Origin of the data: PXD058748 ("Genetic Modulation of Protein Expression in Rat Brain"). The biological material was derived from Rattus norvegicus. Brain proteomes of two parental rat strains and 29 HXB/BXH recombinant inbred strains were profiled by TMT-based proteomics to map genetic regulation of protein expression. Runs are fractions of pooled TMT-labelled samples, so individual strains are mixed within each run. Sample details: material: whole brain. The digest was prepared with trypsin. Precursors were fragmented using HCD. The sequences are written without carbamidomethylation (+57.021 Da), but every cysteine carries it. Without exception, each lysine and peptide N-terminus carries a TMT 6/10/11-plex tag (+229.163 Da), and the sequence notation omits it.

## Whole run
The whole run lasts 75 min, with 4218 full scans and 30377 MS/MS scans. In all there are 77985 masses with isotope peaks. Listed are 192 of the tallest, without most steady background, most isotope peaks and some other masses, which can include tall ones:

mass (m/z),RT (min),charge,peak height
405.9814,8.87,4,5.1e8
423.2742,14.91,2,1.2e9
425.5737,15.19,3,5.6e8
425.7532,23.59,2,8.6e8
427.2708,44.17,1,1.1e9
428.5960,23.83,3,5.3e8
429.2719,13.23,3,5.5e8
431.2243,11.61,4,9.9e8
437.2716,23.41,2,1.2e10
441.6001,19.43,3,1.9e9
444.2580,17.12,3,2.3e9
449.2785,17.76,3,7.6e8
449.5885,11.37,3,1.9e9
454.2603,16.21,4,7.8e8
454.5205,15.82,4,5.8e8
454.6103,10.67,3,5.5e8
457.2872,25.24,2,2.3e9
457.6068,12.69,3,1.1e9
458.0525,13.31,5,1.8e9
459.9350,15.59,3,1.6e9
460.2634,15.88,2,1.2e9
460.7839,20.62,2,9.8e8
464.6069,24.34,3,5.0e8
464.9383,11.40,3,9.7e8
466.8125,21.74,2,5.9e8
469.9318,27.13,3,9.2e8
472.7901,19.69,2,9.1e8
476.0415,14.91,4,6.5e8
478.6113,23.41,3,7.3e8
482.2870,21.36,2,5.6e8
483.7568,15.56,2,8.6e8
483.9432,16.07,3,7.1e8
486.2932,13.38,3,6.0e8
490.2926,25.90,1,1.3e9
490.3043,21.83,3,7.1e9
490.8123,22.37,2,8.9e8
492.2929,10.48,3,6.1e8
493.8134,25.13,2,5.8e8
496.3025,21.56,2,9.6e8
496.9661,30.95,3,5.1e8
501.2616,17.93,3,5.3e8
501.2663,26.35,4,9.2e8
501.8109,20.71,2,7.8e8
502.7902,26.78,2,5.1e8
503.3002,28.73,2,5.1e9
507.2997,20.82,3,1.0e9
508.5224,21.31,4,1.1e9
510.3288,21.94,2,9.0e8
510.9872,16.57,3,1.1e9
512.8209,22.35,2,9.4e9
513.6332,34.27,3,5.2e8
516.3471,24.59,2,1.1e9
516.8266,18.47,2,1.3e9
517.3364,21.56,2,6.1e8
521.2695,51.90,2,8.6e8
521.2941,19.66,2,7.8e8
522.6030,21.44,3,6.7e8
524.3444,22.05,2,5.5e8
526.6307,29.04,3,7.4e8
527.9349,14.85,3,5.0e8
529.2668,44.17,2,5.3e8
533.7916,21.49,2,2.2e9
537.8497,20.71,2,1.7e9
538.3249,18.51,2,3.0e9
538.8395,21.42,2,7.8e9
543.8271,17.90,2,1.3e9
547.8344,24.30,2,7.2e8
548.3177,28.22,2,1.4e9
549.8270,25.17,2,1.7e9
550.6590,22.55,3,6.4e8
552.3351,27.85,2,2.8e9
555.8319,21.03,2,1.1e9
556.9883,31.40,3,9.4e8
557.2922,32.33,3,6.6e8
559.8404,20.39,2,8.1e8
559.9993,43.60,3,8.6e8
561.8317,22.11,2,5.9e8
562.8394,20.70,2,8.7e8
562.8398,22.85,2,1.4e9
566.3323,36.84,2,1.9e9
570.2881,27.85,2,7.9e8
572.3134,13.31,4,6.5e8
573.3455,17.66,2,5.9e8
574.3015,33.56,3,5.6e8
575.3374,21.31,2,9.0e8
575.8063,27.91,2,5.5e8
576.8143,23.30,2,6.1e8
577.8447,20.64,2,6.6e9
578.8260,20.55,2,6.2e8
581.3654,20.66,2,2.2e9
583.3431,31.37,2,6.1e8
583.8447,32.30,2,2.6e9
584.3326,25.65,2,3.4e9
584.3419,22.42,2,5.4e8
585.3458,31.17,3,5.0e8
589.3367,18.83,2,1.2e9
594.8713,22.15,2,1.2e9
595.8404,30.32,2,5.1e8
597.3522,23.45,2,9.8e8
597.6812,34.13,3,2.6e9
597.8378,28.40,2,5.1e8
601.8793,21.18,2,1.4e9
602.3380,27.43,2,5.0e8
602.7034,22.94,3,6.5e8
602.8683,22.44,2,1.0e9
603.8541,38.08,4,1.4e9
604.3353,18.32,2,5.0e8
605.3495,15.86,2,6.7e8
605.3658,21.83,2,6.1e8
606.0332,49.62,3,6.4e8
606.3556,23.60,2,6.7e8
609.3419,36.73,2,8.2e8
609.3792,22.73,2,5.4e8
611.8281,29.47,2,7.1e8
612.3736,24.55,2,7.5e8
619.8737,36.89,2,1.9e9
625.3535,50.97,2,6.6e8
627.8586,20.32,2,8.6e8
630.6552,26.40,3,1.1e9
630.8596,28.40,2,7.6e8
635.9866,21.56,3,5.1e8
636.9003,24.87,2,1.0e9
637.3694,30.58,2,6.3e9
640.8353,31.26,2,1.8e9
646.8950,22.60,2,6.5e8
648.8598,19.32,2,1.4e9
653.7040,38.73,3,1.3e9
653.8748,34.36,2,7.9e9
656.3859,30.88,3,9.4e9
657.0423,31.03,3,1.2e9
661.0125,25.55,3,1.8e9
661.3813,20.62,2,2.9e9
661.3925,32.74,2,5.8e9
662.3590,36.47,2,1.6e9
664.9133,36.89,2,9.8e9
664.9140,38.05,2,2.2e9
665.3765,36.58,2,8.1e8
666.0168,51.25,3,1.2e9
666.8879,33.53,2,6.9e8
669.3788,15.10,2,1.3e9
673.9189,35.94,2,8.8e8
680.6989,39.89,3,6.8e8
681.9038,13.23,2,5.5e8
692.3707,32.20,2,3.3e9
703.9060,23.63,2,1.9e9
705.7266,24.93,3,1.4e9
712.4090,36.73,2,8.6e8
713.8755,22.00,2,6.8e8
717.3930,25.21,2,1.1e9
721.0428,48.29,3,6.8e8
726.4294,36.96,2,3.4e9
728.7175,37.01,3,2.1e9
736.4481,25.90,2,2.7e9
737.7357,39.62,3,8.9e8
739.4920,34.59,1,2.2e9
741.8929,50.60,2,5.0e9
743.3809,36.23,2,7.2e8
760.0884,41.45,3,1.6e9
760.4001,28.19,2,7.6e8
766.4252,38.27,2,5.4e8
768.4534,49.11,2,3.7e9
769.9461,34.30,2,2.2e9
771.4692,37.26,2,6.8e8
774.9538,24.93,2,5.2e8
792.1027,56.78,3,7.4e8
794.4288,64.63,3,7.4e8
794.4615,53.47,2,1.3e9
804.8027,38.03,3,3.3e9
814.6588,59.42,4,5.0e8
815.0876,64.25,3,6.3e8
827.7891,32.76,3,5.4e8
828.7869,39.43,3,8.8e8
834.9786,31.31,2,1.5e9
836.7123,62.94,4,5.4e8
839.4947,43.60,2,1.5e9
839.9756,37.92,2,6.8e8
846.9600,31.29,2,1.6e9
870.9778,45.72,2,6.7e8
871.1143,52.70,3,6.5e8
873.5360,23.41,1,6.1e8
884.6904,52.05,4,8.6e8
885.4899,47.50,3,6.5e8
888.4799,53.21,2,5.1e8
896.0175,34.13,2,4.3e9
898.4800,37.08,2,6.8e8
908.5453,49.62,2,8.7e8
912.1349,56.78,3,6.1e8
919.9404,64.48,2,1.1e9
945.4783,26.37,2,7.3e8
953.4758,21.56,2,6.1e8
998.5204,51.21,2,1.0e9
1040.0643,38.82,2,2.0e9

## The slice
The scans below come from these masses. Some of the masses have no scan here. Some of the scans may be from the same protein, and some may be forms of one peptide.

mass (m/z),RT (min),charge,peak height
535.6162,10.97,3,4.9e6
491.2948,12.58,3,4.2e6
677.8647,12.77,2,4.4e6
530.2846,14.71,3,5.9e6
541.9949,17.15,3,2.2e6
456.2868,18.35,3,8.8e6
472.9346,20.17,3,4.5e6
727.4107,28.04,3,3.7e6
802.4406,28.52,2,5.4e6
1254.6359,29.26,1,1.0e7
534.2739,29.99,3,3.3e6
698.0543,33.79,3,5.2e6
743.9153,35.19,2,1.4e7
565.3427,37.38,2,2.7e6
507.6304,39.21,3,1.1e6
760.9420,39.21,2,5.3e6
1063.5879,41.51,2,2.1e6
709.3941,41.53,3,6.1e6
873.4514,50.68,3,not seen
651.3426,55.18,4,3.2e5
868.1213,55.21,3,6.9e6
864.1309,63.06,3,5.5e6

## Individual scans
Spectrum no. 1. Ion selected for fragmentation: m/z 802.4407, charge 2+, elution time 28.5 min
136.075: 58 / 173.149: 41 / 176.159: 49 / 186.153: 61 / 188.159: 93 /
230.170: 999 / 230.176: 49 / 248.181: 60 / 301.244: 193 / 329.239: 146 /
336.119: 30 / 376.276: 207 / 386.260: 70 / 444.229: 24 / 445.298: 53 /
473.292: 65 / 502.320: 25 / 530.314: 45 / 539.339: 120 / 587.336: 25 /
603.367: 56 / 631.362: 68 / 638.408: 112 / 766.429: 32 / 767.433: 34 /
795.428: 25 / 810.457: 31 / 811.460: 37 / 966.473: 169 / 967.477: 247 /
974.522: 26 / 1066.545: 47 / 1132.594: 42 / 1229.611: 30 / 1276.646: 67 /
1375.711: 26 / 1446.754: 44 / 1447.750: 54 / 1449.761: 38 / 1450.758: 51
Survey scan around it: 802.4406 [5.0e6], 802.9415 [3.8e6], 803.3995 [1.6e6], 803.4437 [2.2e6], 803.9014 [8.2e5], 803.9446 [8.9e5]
Proposed peptides:
  VGSGTYGDVYK, probability 0.99
Interpreted peaks: 136.075 Y immonium, 230.170 cleaved tag, 301.244 a_1+, 329.239 b_1+, 336.119 YGD internal, 376.276 y_1+, 386.260 b_2+, 445.298 a_3+, 473.292 b_3+, 502.320 a_4+, 530.314 b_4+, 539.339 y_2+, 603.367 a_5+, 631.362 b_5+, 638.408 y_3+, 810.457 y_5+, 966.473 b_8+

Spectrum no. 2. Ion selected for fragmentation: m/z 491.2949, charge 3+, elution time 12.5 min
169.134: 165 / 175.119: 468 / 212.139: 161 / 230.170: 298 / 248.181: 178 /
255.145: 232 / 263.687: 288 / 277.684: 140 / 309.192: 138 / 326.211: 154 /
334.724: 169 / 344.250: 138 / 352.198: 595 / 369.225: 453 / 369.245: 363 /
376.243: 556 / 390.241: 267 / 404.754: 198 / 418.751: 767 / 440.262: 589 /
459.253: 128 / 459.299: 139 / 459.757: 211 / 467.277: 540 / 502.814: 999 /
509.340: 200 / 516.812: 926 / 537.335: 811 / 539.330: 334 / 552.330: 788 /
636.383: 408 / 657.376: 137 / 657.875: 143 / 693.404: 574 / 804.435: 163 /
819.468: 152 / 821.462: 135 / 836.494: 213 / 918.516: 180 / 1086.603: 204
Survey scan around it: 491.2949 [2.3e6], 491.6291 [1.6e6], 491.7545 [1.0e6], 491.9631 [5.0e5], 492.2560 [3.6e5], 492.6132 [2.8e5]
Proposed peptides:
  RPAPQGPVAPPR, probability 0.99
Interpreted peaks: 175.119 y_1+, 230.170 cleaved tag, 255.145 y_2-NH3+, 277.684 b_3++, 326.211 b_4++, 352.198 y_3-NH3+, 369.225 y_3+, 390.241 b_5++, 418.751 b_6++, 440.262 y_4+, 459.757 y_9++, 467.277 b_7++, 516.812 b_8++, 537.335 b_3-NH3+, 539.330 y_5+, 552.330 b_9++, 636.383 y_6+, 693.404 y_7+, 804.435 y_8-NH3+, 819.468 b_6-NH3+, 821.462 y_8+, 836.494 b_6+, 918.516 y_9+, 1086.603 y_11+

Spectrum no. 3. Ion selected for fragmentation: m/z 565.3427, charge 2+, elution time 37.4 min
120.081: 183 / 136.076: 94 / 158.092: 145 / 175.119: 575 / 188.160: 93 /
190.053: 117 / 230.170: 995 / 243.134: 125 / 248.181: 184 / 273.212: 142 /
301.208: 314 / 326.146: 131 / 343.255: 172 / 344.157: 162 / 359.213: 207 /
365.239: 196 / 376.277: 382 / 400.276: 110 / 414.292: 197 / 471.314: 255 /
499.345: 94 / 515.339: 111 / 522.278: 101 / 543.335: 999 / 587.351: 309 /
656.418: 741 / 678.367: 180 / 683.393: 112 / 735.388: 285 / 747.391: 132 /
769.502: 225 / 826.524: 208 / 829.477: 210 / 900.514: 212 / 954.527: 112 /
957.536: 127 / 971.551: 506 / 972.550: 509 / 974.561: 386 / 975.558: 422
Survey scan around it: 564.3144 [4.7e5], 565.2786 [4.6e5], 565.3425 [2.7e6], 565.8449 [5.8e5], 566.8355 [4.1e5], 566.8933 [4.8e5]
Proposed peptides:
  ALELLGER, probability 0.99
Interpreted peaks: 158.092 y_1-NH3+, 175.119 y_1+, 230.170 cleaved tag, 243.134 LE internal, 273.212 a_1+, 301.208 b_1+, 344.157 y_3-NH3+, 414.292 b_2+, 515.339 a_3+, 543.335 b_3+, 587.351 y_5+, 656.418 b_4+, 769.502 b_5+, 826.524 b_6+, 829.477 y_7+

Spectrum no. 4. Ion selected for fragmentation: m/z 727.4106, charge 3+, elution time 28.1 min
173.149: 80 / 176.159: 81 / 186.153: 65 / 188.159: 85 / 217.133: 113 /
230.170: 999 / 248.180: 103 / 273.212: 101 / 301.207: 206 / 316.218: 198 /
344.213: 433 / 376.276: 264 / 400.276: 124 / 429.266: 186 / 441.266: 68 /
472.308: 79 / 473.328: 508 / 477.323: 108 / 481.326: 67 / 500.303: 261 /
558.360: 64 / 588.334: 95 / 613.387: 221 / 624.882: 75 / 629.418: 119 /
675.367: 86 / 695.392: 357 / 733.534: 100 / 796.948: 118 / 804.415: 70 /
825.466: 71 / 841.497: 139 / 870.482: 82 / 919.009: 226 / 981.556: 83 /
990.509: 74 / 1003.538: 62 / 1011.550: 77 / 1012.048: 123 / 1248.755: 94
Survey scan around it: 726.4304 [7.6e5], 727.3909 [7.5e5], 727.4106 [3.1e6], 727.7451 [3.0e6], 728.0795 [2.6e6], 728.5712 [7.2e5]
Proposed peptides:
  NPFSEQGTEEVKK, probability 0.99
Interpreted peaks: 230.170 cleaved tag, 316.218 a_1+, 344.213 b_1+, 376.276 y_1+, 441.266 b_2+, 481.326 y_4++, 588.334 b_3+, 624.882 y_7++, 675.367 b_4+, 733.534 y_2+, 796.948 y_10++, 804.415 b_5+, 870.482 y_11++, 919.009 y_12++, 1248.755 y_7+

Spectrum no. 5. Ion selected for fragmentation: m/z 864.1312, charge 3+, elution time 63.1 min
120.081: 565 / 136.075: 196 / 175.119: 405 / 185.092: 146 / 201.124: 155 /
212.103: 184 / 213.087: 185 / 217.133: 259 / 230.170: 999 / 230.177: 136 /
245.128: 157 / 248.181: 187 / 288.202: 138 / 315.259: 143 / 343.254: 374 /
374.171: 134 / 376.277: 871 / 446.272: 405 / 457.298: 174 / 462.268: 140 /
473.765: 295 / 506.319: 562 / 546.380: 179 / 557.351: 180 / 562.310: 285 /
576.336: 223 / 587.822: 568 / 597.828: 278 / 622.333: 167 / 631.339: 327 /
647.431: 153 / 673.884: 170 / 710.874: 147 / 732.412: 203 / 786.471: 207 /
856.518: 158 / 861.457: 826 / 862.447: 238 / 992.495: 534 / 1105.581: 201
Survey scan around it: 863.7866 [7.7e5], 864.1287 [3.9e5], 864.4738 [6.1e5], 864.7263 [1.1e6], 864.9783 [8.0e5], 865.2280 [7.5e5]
Proposed peptides:
  SDVTETVVTGTQLSQLIEGLDR, probability 0.60
  something else, probability 0.40
Interpreted peaks: 175.119 y_1+, 230.170 cleaved tag, 862.447 b_6+

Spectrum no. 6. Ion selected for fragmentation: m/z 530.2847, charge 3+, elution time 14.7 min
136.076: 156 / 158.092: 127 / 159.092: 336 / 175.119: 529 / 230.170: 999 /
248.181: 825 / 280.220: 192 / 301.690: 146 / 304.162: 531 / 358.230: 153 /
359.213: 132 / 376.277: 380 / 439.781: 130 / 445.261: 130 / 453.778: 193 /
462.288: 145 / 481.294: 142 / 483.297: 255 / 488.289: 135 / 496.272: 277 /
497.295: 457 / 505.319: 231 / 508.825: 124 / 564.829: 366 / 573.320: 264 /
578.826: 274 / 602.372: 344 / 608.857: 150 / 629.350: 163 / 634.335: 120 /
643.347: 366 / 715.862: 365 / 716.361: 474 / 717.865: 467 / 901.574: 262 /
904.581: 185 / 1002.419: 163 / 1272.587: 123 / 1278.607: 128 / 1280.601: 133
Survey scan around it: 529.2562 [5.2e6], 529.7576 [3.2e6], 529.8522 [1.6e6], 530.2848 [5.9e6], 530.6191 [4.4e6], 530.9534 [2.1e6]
Proposed peptides:
  KMSTSYEER, probability 0.99
Interpreted peaks: 136.076 Y immonium, 158.092 y_1-NH3+, 175.119 y_1+, 230.170 cleaved tag, 304.162 y_2+, 445.261 b_4-NH3++, 453.778 b_4++, 488.289 b_5-H2O++, 497.295 b_5++, 578.826 b_6++, 643.347 b_7++, 1002.419 y_8+

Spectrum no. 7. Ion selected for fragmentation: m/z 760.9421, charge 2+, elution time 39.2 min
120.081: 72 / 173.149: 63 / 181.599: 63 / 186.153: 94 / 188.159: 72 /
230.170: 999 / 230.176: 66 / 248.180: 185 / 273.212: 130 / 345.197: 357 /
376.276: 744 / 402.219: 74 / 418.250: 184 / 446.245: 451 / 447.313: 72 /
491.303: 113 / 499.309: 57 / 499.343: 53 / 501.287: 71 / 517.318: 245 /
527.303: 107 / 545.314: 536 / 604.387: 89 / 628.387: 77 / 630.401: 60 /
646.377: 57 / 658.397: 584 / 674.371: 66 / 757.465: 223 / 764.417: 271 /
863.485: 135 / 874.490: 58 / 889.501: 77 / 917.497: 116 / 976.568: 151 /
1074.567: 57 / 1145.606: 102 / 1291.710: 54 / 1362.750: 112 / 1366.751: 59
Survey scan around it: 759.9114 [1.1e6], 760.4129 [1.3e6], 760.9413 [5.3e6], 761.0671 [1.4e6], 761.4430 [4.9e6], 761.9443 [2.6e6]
Proposed peptides:
  DTVLVCLDK, probability 0.99
Interpreted peaks: 230.170 cleaved tag, 345.197 b_1+, 376.276 y_1+, 418.250 a_2+, 446.245 b_2+, 491.303 y_2+, 517.318 a_3+, 527.303 b_3-H2O+, 545.314 b_3+, 604.387 y_3+, 630.401 a_4+, 658.397 b_4+, 757.465 b_5+, 764.417 y_4+, 863.485 y_5+, 889.501 a_6+, 917.497 b_6+, 976.568 y_6+, 1145.606 b_8+

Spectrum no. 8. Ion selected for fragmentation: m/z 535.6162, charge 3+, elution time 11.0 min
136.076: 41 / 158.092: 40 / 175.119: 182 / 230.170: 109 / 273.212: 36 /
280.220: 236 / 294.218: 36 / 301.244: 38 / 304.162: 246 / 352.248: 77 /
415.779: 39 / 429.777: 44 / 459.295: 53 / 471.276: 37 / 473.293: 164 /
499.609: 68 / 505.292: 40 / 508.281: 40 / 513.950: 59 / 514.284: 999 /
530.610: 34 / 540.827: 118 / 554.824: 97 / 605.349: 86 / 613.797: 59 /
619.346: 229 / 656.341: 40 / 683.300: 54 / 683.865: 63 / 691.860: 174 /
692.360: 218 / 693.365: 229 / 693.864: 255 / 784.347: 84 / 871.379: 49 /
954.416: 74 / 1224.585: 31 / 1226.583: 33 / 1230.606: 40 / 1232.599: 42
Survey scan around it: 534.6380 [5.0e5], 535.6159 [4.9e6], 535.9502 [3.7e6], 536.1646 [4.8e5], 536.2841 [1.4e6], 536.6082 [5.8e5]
Compared with scan 6, this peptide measures about 15.99 Da heavier. Recurring here: scan 6's y_1+ and y_2+. Moved by the same mass, divided by the ion's charge: scan 6's b_5++ to 505.292.
Proposed peptides:
  KM[Oxidation]STSYEER, probability 0.99
Interpreted peaks: 136.076 Y immonium, 158.092 y_1-NH3+, 175.119 y_1+, 230.170 cleaved tag, 294.218 b_1++, 304.162 y_2+, 505.292 b_5++, 514.284 precursor-CH4SO+++, 683.300 y_5+, 784.347 y_6+, 871.379 y_7+, 954.416 y_8-CH4SO+

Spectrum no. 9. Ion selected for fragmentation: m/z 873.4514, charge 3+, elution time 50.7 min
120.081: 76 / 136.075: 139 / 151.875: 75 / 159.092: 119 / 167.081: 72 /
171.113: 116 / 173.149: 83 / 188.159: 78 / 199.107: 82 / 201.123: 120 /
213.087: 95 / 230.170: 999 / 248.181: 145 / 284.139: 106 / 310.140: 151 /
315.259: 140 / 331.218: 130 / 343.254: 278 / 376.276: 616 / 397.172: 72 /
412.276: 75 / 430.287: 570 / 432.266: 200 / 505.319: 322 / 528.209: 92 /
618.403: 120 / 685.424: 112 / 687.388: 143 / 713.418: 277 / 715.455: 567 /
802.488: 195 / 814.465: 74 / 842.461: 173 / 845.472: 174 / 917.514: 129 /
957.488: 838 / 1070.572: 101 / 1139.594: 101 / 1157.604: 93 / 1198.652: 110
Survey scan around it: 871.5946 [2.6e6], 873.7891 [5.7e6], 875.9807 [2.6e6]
Proposed peptides:
  LSPWEDLSQAPTM[Oxidation]DSPLEK, probability 0.99
Interpreted peaks: 159.092 W immonium, 171.113 PT-CO internal, 199.107 PT internal, 201.123 LS internal, 230.170 cleaved tag, 284.139 PW internal, 315.259 a_1+, 343.254 b_1+, 376.276 y_1+, 412.276 b_2-H2O+, 430.287 b_2+, 505.319 y_2+, 528.209 PWED internal, 618.403 y_3+, 685.424 a_4+, 713.418 b_4+, 715.455 y_4+, 802.488 y_5+, 814.465 a_5+, 842.461 b_5+, 917.514 y_6+, 957.488 b_6+, 1070.572 b_7+, 1139.594 b_8-H2O+, 1157.604 b_8+, 1198.652 y_9-CH4SO+

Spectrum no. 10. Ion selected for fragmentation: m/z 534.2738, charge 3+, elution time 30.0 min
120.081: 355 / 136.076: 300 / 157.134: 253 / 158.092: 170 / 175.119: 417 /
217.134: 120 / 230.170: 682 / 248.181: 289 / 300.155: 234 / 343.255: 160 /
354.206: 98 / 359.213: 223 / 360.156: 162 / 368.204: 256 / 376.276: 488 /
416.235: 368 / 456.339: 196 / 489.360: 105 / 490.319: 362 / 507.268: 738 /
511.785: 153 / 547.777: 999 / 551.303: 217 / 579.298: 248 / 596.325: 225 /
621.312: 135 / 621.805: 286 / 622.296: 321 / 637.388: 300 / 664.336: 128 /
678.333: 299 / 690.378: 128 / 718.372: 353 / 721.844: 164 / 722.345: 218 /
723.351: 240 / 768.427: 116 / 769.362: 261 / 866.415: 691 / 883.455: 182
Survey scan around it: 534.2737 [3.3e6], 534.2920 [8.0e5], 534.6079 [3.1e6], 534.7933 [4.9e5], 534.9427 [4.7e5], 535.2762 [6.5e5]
Proposed peptides:
  EGYRPFDFNAR, probability 0.99
Interpreted peaks: 120.081 F immonium, 136.076 Y immonium, 158.092 y_1-NH3+, 175.119 y_1+, 230.170 cleaved tag, 359.213 b_1+, 360.156 PFD internal, 368.204 b_4++, 416.235 b_2+, 507.268 y_4+, 547.777 b_7++, 551.303 a_3+, 579.298 b_3+, 621.312 b_8++, 621.805 y_10++, 622.296 y_5+, 678.333 b_9++, 718.372 b_4-NH3+, 769.362 y_6+, 866.415 y_7+

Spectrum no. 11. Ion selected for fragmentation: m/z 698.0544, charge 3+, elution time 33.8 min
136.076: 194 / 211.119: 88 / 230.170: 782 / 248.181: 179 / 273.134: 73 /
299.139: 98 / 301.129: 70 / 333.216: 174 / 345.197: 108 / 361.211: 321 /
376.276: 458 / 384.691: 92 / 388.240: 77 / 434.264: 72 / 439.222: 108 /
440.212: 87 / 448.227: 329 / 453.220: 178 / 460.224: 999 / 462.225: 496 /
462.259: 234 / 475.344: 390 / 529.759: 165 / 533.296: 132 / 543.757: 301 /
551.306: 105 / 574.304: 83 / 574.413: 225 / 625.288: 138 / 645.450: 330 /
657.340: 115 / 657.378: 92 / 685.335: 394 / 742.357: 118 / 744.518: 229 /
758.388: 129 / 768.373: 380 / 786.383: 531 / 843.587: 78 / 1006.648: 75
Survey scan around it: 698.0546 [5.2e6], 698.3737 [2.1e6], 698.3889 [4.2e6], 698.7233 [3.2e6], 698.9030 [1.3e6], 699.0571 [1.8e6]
Proposed peptides:
  DDPQTHYYVVAVVK, probability 0.99
Interpreted peaks: 136.076 Y immonium, 230.170 cleaved tag, 273.134 HY-CO internal, 301.129 HY internal, 345.197 b_1+, 376.276 y_1+, 453.220 b_6-H2O++, 460.224 b_2+, 462.225 b_6++, 475.344 y_2+, 543.757 b_7++, 574.413 y_3+, 625.288 b_8++, 645.450 y_4+, 657.340 a_4+, 685.335 b_4+, 744.518 y_5+, 758.388 a_5+, 768.373 b_5-H2O+, 786.383 b_5+, 843.587 y_6+, 1006.648 y_7+

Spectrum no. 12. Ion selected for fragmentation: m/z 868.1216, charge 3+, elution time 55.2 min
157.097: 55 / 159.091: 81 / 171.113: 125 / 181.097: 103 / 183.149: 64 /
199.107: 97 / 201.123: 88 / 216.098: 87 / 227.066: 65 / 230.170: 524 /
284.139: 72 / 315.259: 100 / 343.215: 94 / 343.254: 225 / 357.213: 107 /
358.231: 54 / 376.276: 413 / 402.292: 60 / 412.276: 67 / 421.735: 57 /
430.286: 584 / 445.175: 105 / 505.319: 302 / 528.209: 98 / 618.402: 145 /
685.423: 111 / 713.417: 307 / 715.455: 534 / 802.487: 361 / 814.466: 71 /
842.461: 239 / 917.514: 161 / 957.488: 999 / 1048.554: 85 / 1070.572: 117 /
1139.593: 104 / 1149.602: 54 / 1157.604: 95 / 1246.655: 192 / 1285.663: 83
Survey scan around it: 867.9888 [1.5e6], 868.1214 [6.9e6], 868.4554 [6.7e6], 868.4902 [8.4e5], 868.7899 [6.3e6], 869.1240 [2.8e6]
Relative to scan 9, this peptide measures about 15.99 Da lighter. Shared peaks include that scan's b_7+, b_8+, y_1+, y_2+, y_3+, y_4+, y_5+ and y_6+.
Proposed peptides:
  LSPWEDLSQAPTMDSPLEK, probability 0.99
Interpreted peaks: 159.091 W immonium, 171.113 PT-CO internal, 181.097 PT-H2O internal, 199.107 PT internal, 201.123 LS internal, 216.098 SQ internal, 230.170 cleaved tag, 284.139 PW internal, 315.259 a_1+, 343.254 b_1+, 358.231 y_4++, 376.276 y_1+, 402.292 a_2+, 412.276 b_2-H2O+, 430.286 b_2+, 445.175 PTMD internal, 505.319 y_2+, 528.209 PWED internal, 618.402 y_3+, 685.423 a_4+, 713.417 b_4+, 715.455 y_4+, 802.487 y_5+, 814.466 a_5+, 842.461 b_5+, 917.514 y_6+, 957.488 b_6+, 1048.554 y_7+, 1070.572 b_7+, 1139.593 b_8-H2O+, 1149.602 y_8+, 1157.604 b_8+, 1246.655 y_9+, 1285.663 b_9+

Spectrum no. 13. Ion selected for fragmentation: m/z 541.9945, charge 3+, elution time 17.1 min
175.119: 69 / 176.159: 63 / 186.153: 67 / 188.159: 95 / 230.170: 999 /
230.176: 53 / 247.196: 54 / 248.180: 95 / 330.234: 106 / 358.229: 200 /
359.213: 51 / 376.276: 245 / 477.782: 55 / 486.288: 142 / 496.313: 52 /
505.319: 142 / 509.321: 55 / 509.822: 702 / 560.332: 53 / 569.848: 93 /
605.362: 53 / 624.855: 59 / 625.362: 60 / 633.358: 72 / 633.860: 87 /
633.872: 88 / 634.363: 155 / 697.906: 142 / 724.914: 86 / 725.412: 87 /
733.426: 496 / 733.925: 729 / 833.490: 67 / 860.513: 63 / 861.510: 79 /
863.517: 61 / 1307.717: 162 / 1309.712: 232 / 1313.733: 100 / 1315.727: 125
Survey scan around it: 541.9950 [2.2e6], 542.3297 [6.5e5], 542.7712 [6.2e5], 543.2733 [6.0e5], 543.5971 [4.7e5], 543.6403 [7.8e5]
Proposed peptides:
  QQFKEEK, probability 0.99
Interpreted peaks: 230.170 cleaved tag, 330.234 a_1+, 358.229 b_1+, 376.276 y_1+, 486.288 b_2+, 496.313 y_4++, 505.319 y_2+, 560.332 b_5++, 569.848 y_5++, 605.362 a_3+, 624.855 b_6++, 625.362 y_6-NH3++, 633.358 b_3+, 633.872 y_6++, 634.363 y_3+

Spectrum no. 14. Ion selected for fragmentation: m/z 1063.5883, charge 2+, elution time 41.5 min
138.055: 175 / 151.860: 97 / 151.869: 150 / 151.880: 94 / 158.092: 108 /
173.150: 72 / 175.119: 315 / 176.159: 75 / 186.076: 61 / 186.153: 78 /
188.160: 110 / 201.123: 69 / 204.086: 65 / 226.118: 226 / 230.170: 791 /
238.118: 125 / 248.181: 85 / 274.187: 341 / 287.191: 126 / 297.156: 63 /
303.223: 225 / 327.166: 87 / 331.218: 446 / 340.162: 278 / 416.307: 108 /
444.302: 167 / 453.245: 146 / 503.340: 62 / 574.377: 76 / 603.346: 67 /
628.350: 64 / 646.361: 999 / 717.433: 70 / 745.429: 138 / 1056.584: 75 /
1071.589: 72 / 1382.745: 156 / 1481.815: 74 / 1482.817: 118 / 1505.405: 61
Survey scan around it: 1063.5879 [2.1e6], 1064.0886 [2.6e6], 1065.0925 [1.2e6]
Proposed peptides:
  TLSDVPSAAPQNLSLEVR, probability 0.90
Interpreted peaks: 158.092 y_1-NH3+, 175.119 y_1+, 201.123 LS internal, 226.118 PQ internal, 230.170 cleaved tag, 274.187 y_2+, 297.156 APQ internal, 303.223 a_1+, 327.166 PSAA internal, 331.218 b_1+, 340.162 PQN internal, 416.307 a_2+, 444.302 b_2+, 453.245 PQNL internal, 503.340 a_3+, 603.346 y_5+, 628.350 b_4-H2O+, 646.361 b_4+, 717.433 a_5+, 745.429 b_5+, 1071.589 b_9+

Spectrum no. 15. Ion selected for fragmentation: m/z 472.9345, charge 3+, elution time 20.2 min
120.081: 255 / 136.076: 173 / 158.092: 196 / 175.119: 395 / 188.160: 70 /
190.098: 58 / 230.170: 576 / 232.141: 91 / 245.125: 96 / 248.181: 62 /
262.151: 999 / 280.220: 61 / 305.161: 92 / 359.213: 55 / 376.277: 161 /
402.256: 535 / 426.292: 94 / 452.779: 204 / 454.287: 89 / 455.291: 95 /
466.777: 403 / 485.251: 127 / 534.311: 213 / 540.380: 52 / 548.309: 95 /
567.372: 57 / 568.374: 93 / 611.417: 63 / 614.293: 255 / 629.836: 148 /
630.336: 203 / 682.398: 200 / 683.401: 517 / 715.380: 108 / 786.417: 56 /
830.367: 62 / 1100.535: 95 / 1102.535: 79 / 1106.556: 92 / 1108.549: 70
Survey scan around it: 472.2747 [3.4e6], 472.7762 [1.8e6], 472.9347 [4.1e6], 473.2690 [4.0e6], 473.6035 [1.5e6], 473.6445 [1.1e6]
Proposed peptides:
  KTDEYFR, probability 0.99
Interpreted peaks: 120.081 F immonium, 136.076 Y immonium, 158.092 y_1-NH3+, 175.119 y_1+, 230.170 cleaved tag, 305.161 y_2-NH3+, 402.256 b_3++, 466.777 b_4++, 485.251 y_3+, 548.309 b_5++, 614.293 y_4+, 830.367 y_6+

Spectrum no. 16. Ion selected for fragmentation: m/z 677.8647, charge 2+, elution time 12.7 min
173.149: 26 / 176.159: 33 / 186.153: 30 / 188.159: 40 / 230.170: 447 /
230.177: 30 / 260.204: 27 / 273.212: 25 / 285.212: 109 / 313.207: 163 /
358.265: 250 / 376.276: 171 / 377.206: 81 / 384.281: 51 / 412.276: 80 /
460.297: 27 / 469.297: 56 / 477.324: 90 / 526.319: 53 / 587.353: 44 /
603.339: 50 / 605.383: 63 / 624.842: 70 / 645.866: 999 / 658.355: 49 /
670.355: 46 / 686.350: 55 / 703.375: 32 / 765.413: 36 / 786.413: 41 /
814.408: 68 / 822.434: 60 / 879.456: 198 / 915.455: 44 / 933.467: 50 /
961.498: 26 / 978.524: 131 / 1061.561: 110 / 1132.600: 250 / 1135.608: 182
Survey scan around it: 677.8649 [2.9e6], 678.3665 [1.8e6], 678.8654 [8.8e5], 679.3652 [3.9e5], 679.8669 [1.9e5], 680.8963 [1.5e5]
Proposed peptides:
  M[Oxidation]VGGCQTK, probability 0.99
Interpreted peaks: 230.170 cleaved tag, 358.265 y_1-H2O+, 376.276 y_1+, 377.206 b_1+, 412.276 b_2-CH4SO+, 460.297 y_2-NH3+, 469.297 b_3-CH4SO+, 477.324 y_2+, 526.319 b_4-CH4SO+, 605.383 y_3+, 645.866 precursor-CH4SO++, 686.350 b_5-CH4SO+, 765.413 y_4+, 814.408 b_6-CH4SO+, 822.434 y_5+, 879.456 y_6+, 915.455 b_7-CH4SO+, 961.498 y_7-NH3+, 978.524 y_7+

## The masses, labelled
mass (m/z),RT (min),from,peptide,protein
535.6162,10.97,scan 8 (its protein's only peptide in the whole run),KM[Oxidation]STSYEER,Wdr7 (rests on one peptide)
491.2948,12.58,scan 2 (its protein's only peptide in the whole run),RPAPQGPVAPPR,Tmem74b (rests on one peptide)
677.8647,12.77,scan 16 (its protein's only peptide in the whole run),M[Oxidation]VGGCQTK,Lrrc47 (rests on one peptide)
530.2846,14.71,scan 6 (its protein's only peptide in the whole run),KMSTSYEER,Wdr7 (rests on one peptide)
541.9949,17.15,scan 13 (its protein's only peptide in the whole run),QQFKEEK,Itga7 (rests on one peptide)
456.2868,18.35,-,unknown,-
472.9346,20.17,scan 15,KTDEYFR,Tbc1d15
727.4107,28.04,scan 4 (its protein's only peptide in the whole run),NPFSEQGTEEVKK,Ccdc88a (rests on one peptide)
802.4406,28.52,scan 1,VGSGTYGDVYK,Map4k5
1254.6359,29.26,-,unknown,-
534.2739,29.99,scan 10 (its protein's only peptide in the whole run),EGYRPFDFNAR,L2hgdh (rests on one peptide)
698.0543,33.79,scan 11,DDPQTHYYVVAVVK,Inhca
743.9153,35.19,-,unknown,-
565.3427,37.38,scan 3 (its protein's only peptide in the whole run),ALELLGER,Abca7 (rests on one peptide)
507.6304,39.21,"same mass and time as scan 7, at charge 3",DTVLVCLDK,Map4k5
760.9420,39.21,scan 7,DTVLVCLDK,Map4k5
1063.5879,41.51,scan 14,TLSDVPSAAPQNLSLEVR,Neo1
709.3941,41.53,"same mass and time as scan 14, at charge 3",TLSDVPSAAPQNLSLEVR,Neo1
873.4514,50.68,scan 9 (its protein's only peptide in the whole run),LSPWEDLSQAPTM[Oxidation]DSPLEK,Plppr2 (rests on one peptide)
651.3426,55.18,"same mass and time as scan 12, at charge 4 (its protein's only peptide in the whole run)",LSPWEDLSQAPTMDSPLEK,Plppr2 (rests on one peptide)
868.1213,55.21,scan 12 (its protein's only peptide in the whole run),LSPWEDLSQAPTMDSPLEK,Plppr2 (rests on one peptide)
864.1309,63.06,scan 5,SDVTETVVTGTQLSQLIEGLDR (uncertain),"Neo1, if the peptide is right"

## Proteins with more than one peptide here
- Scans 1 and 7: 2 peptides of Mitogen-activated protein kinase kinase kinase kinase (Map4k5, A0A8I6AJ75). These scans cover residues 26-36 and 744-752 of its 853 residues.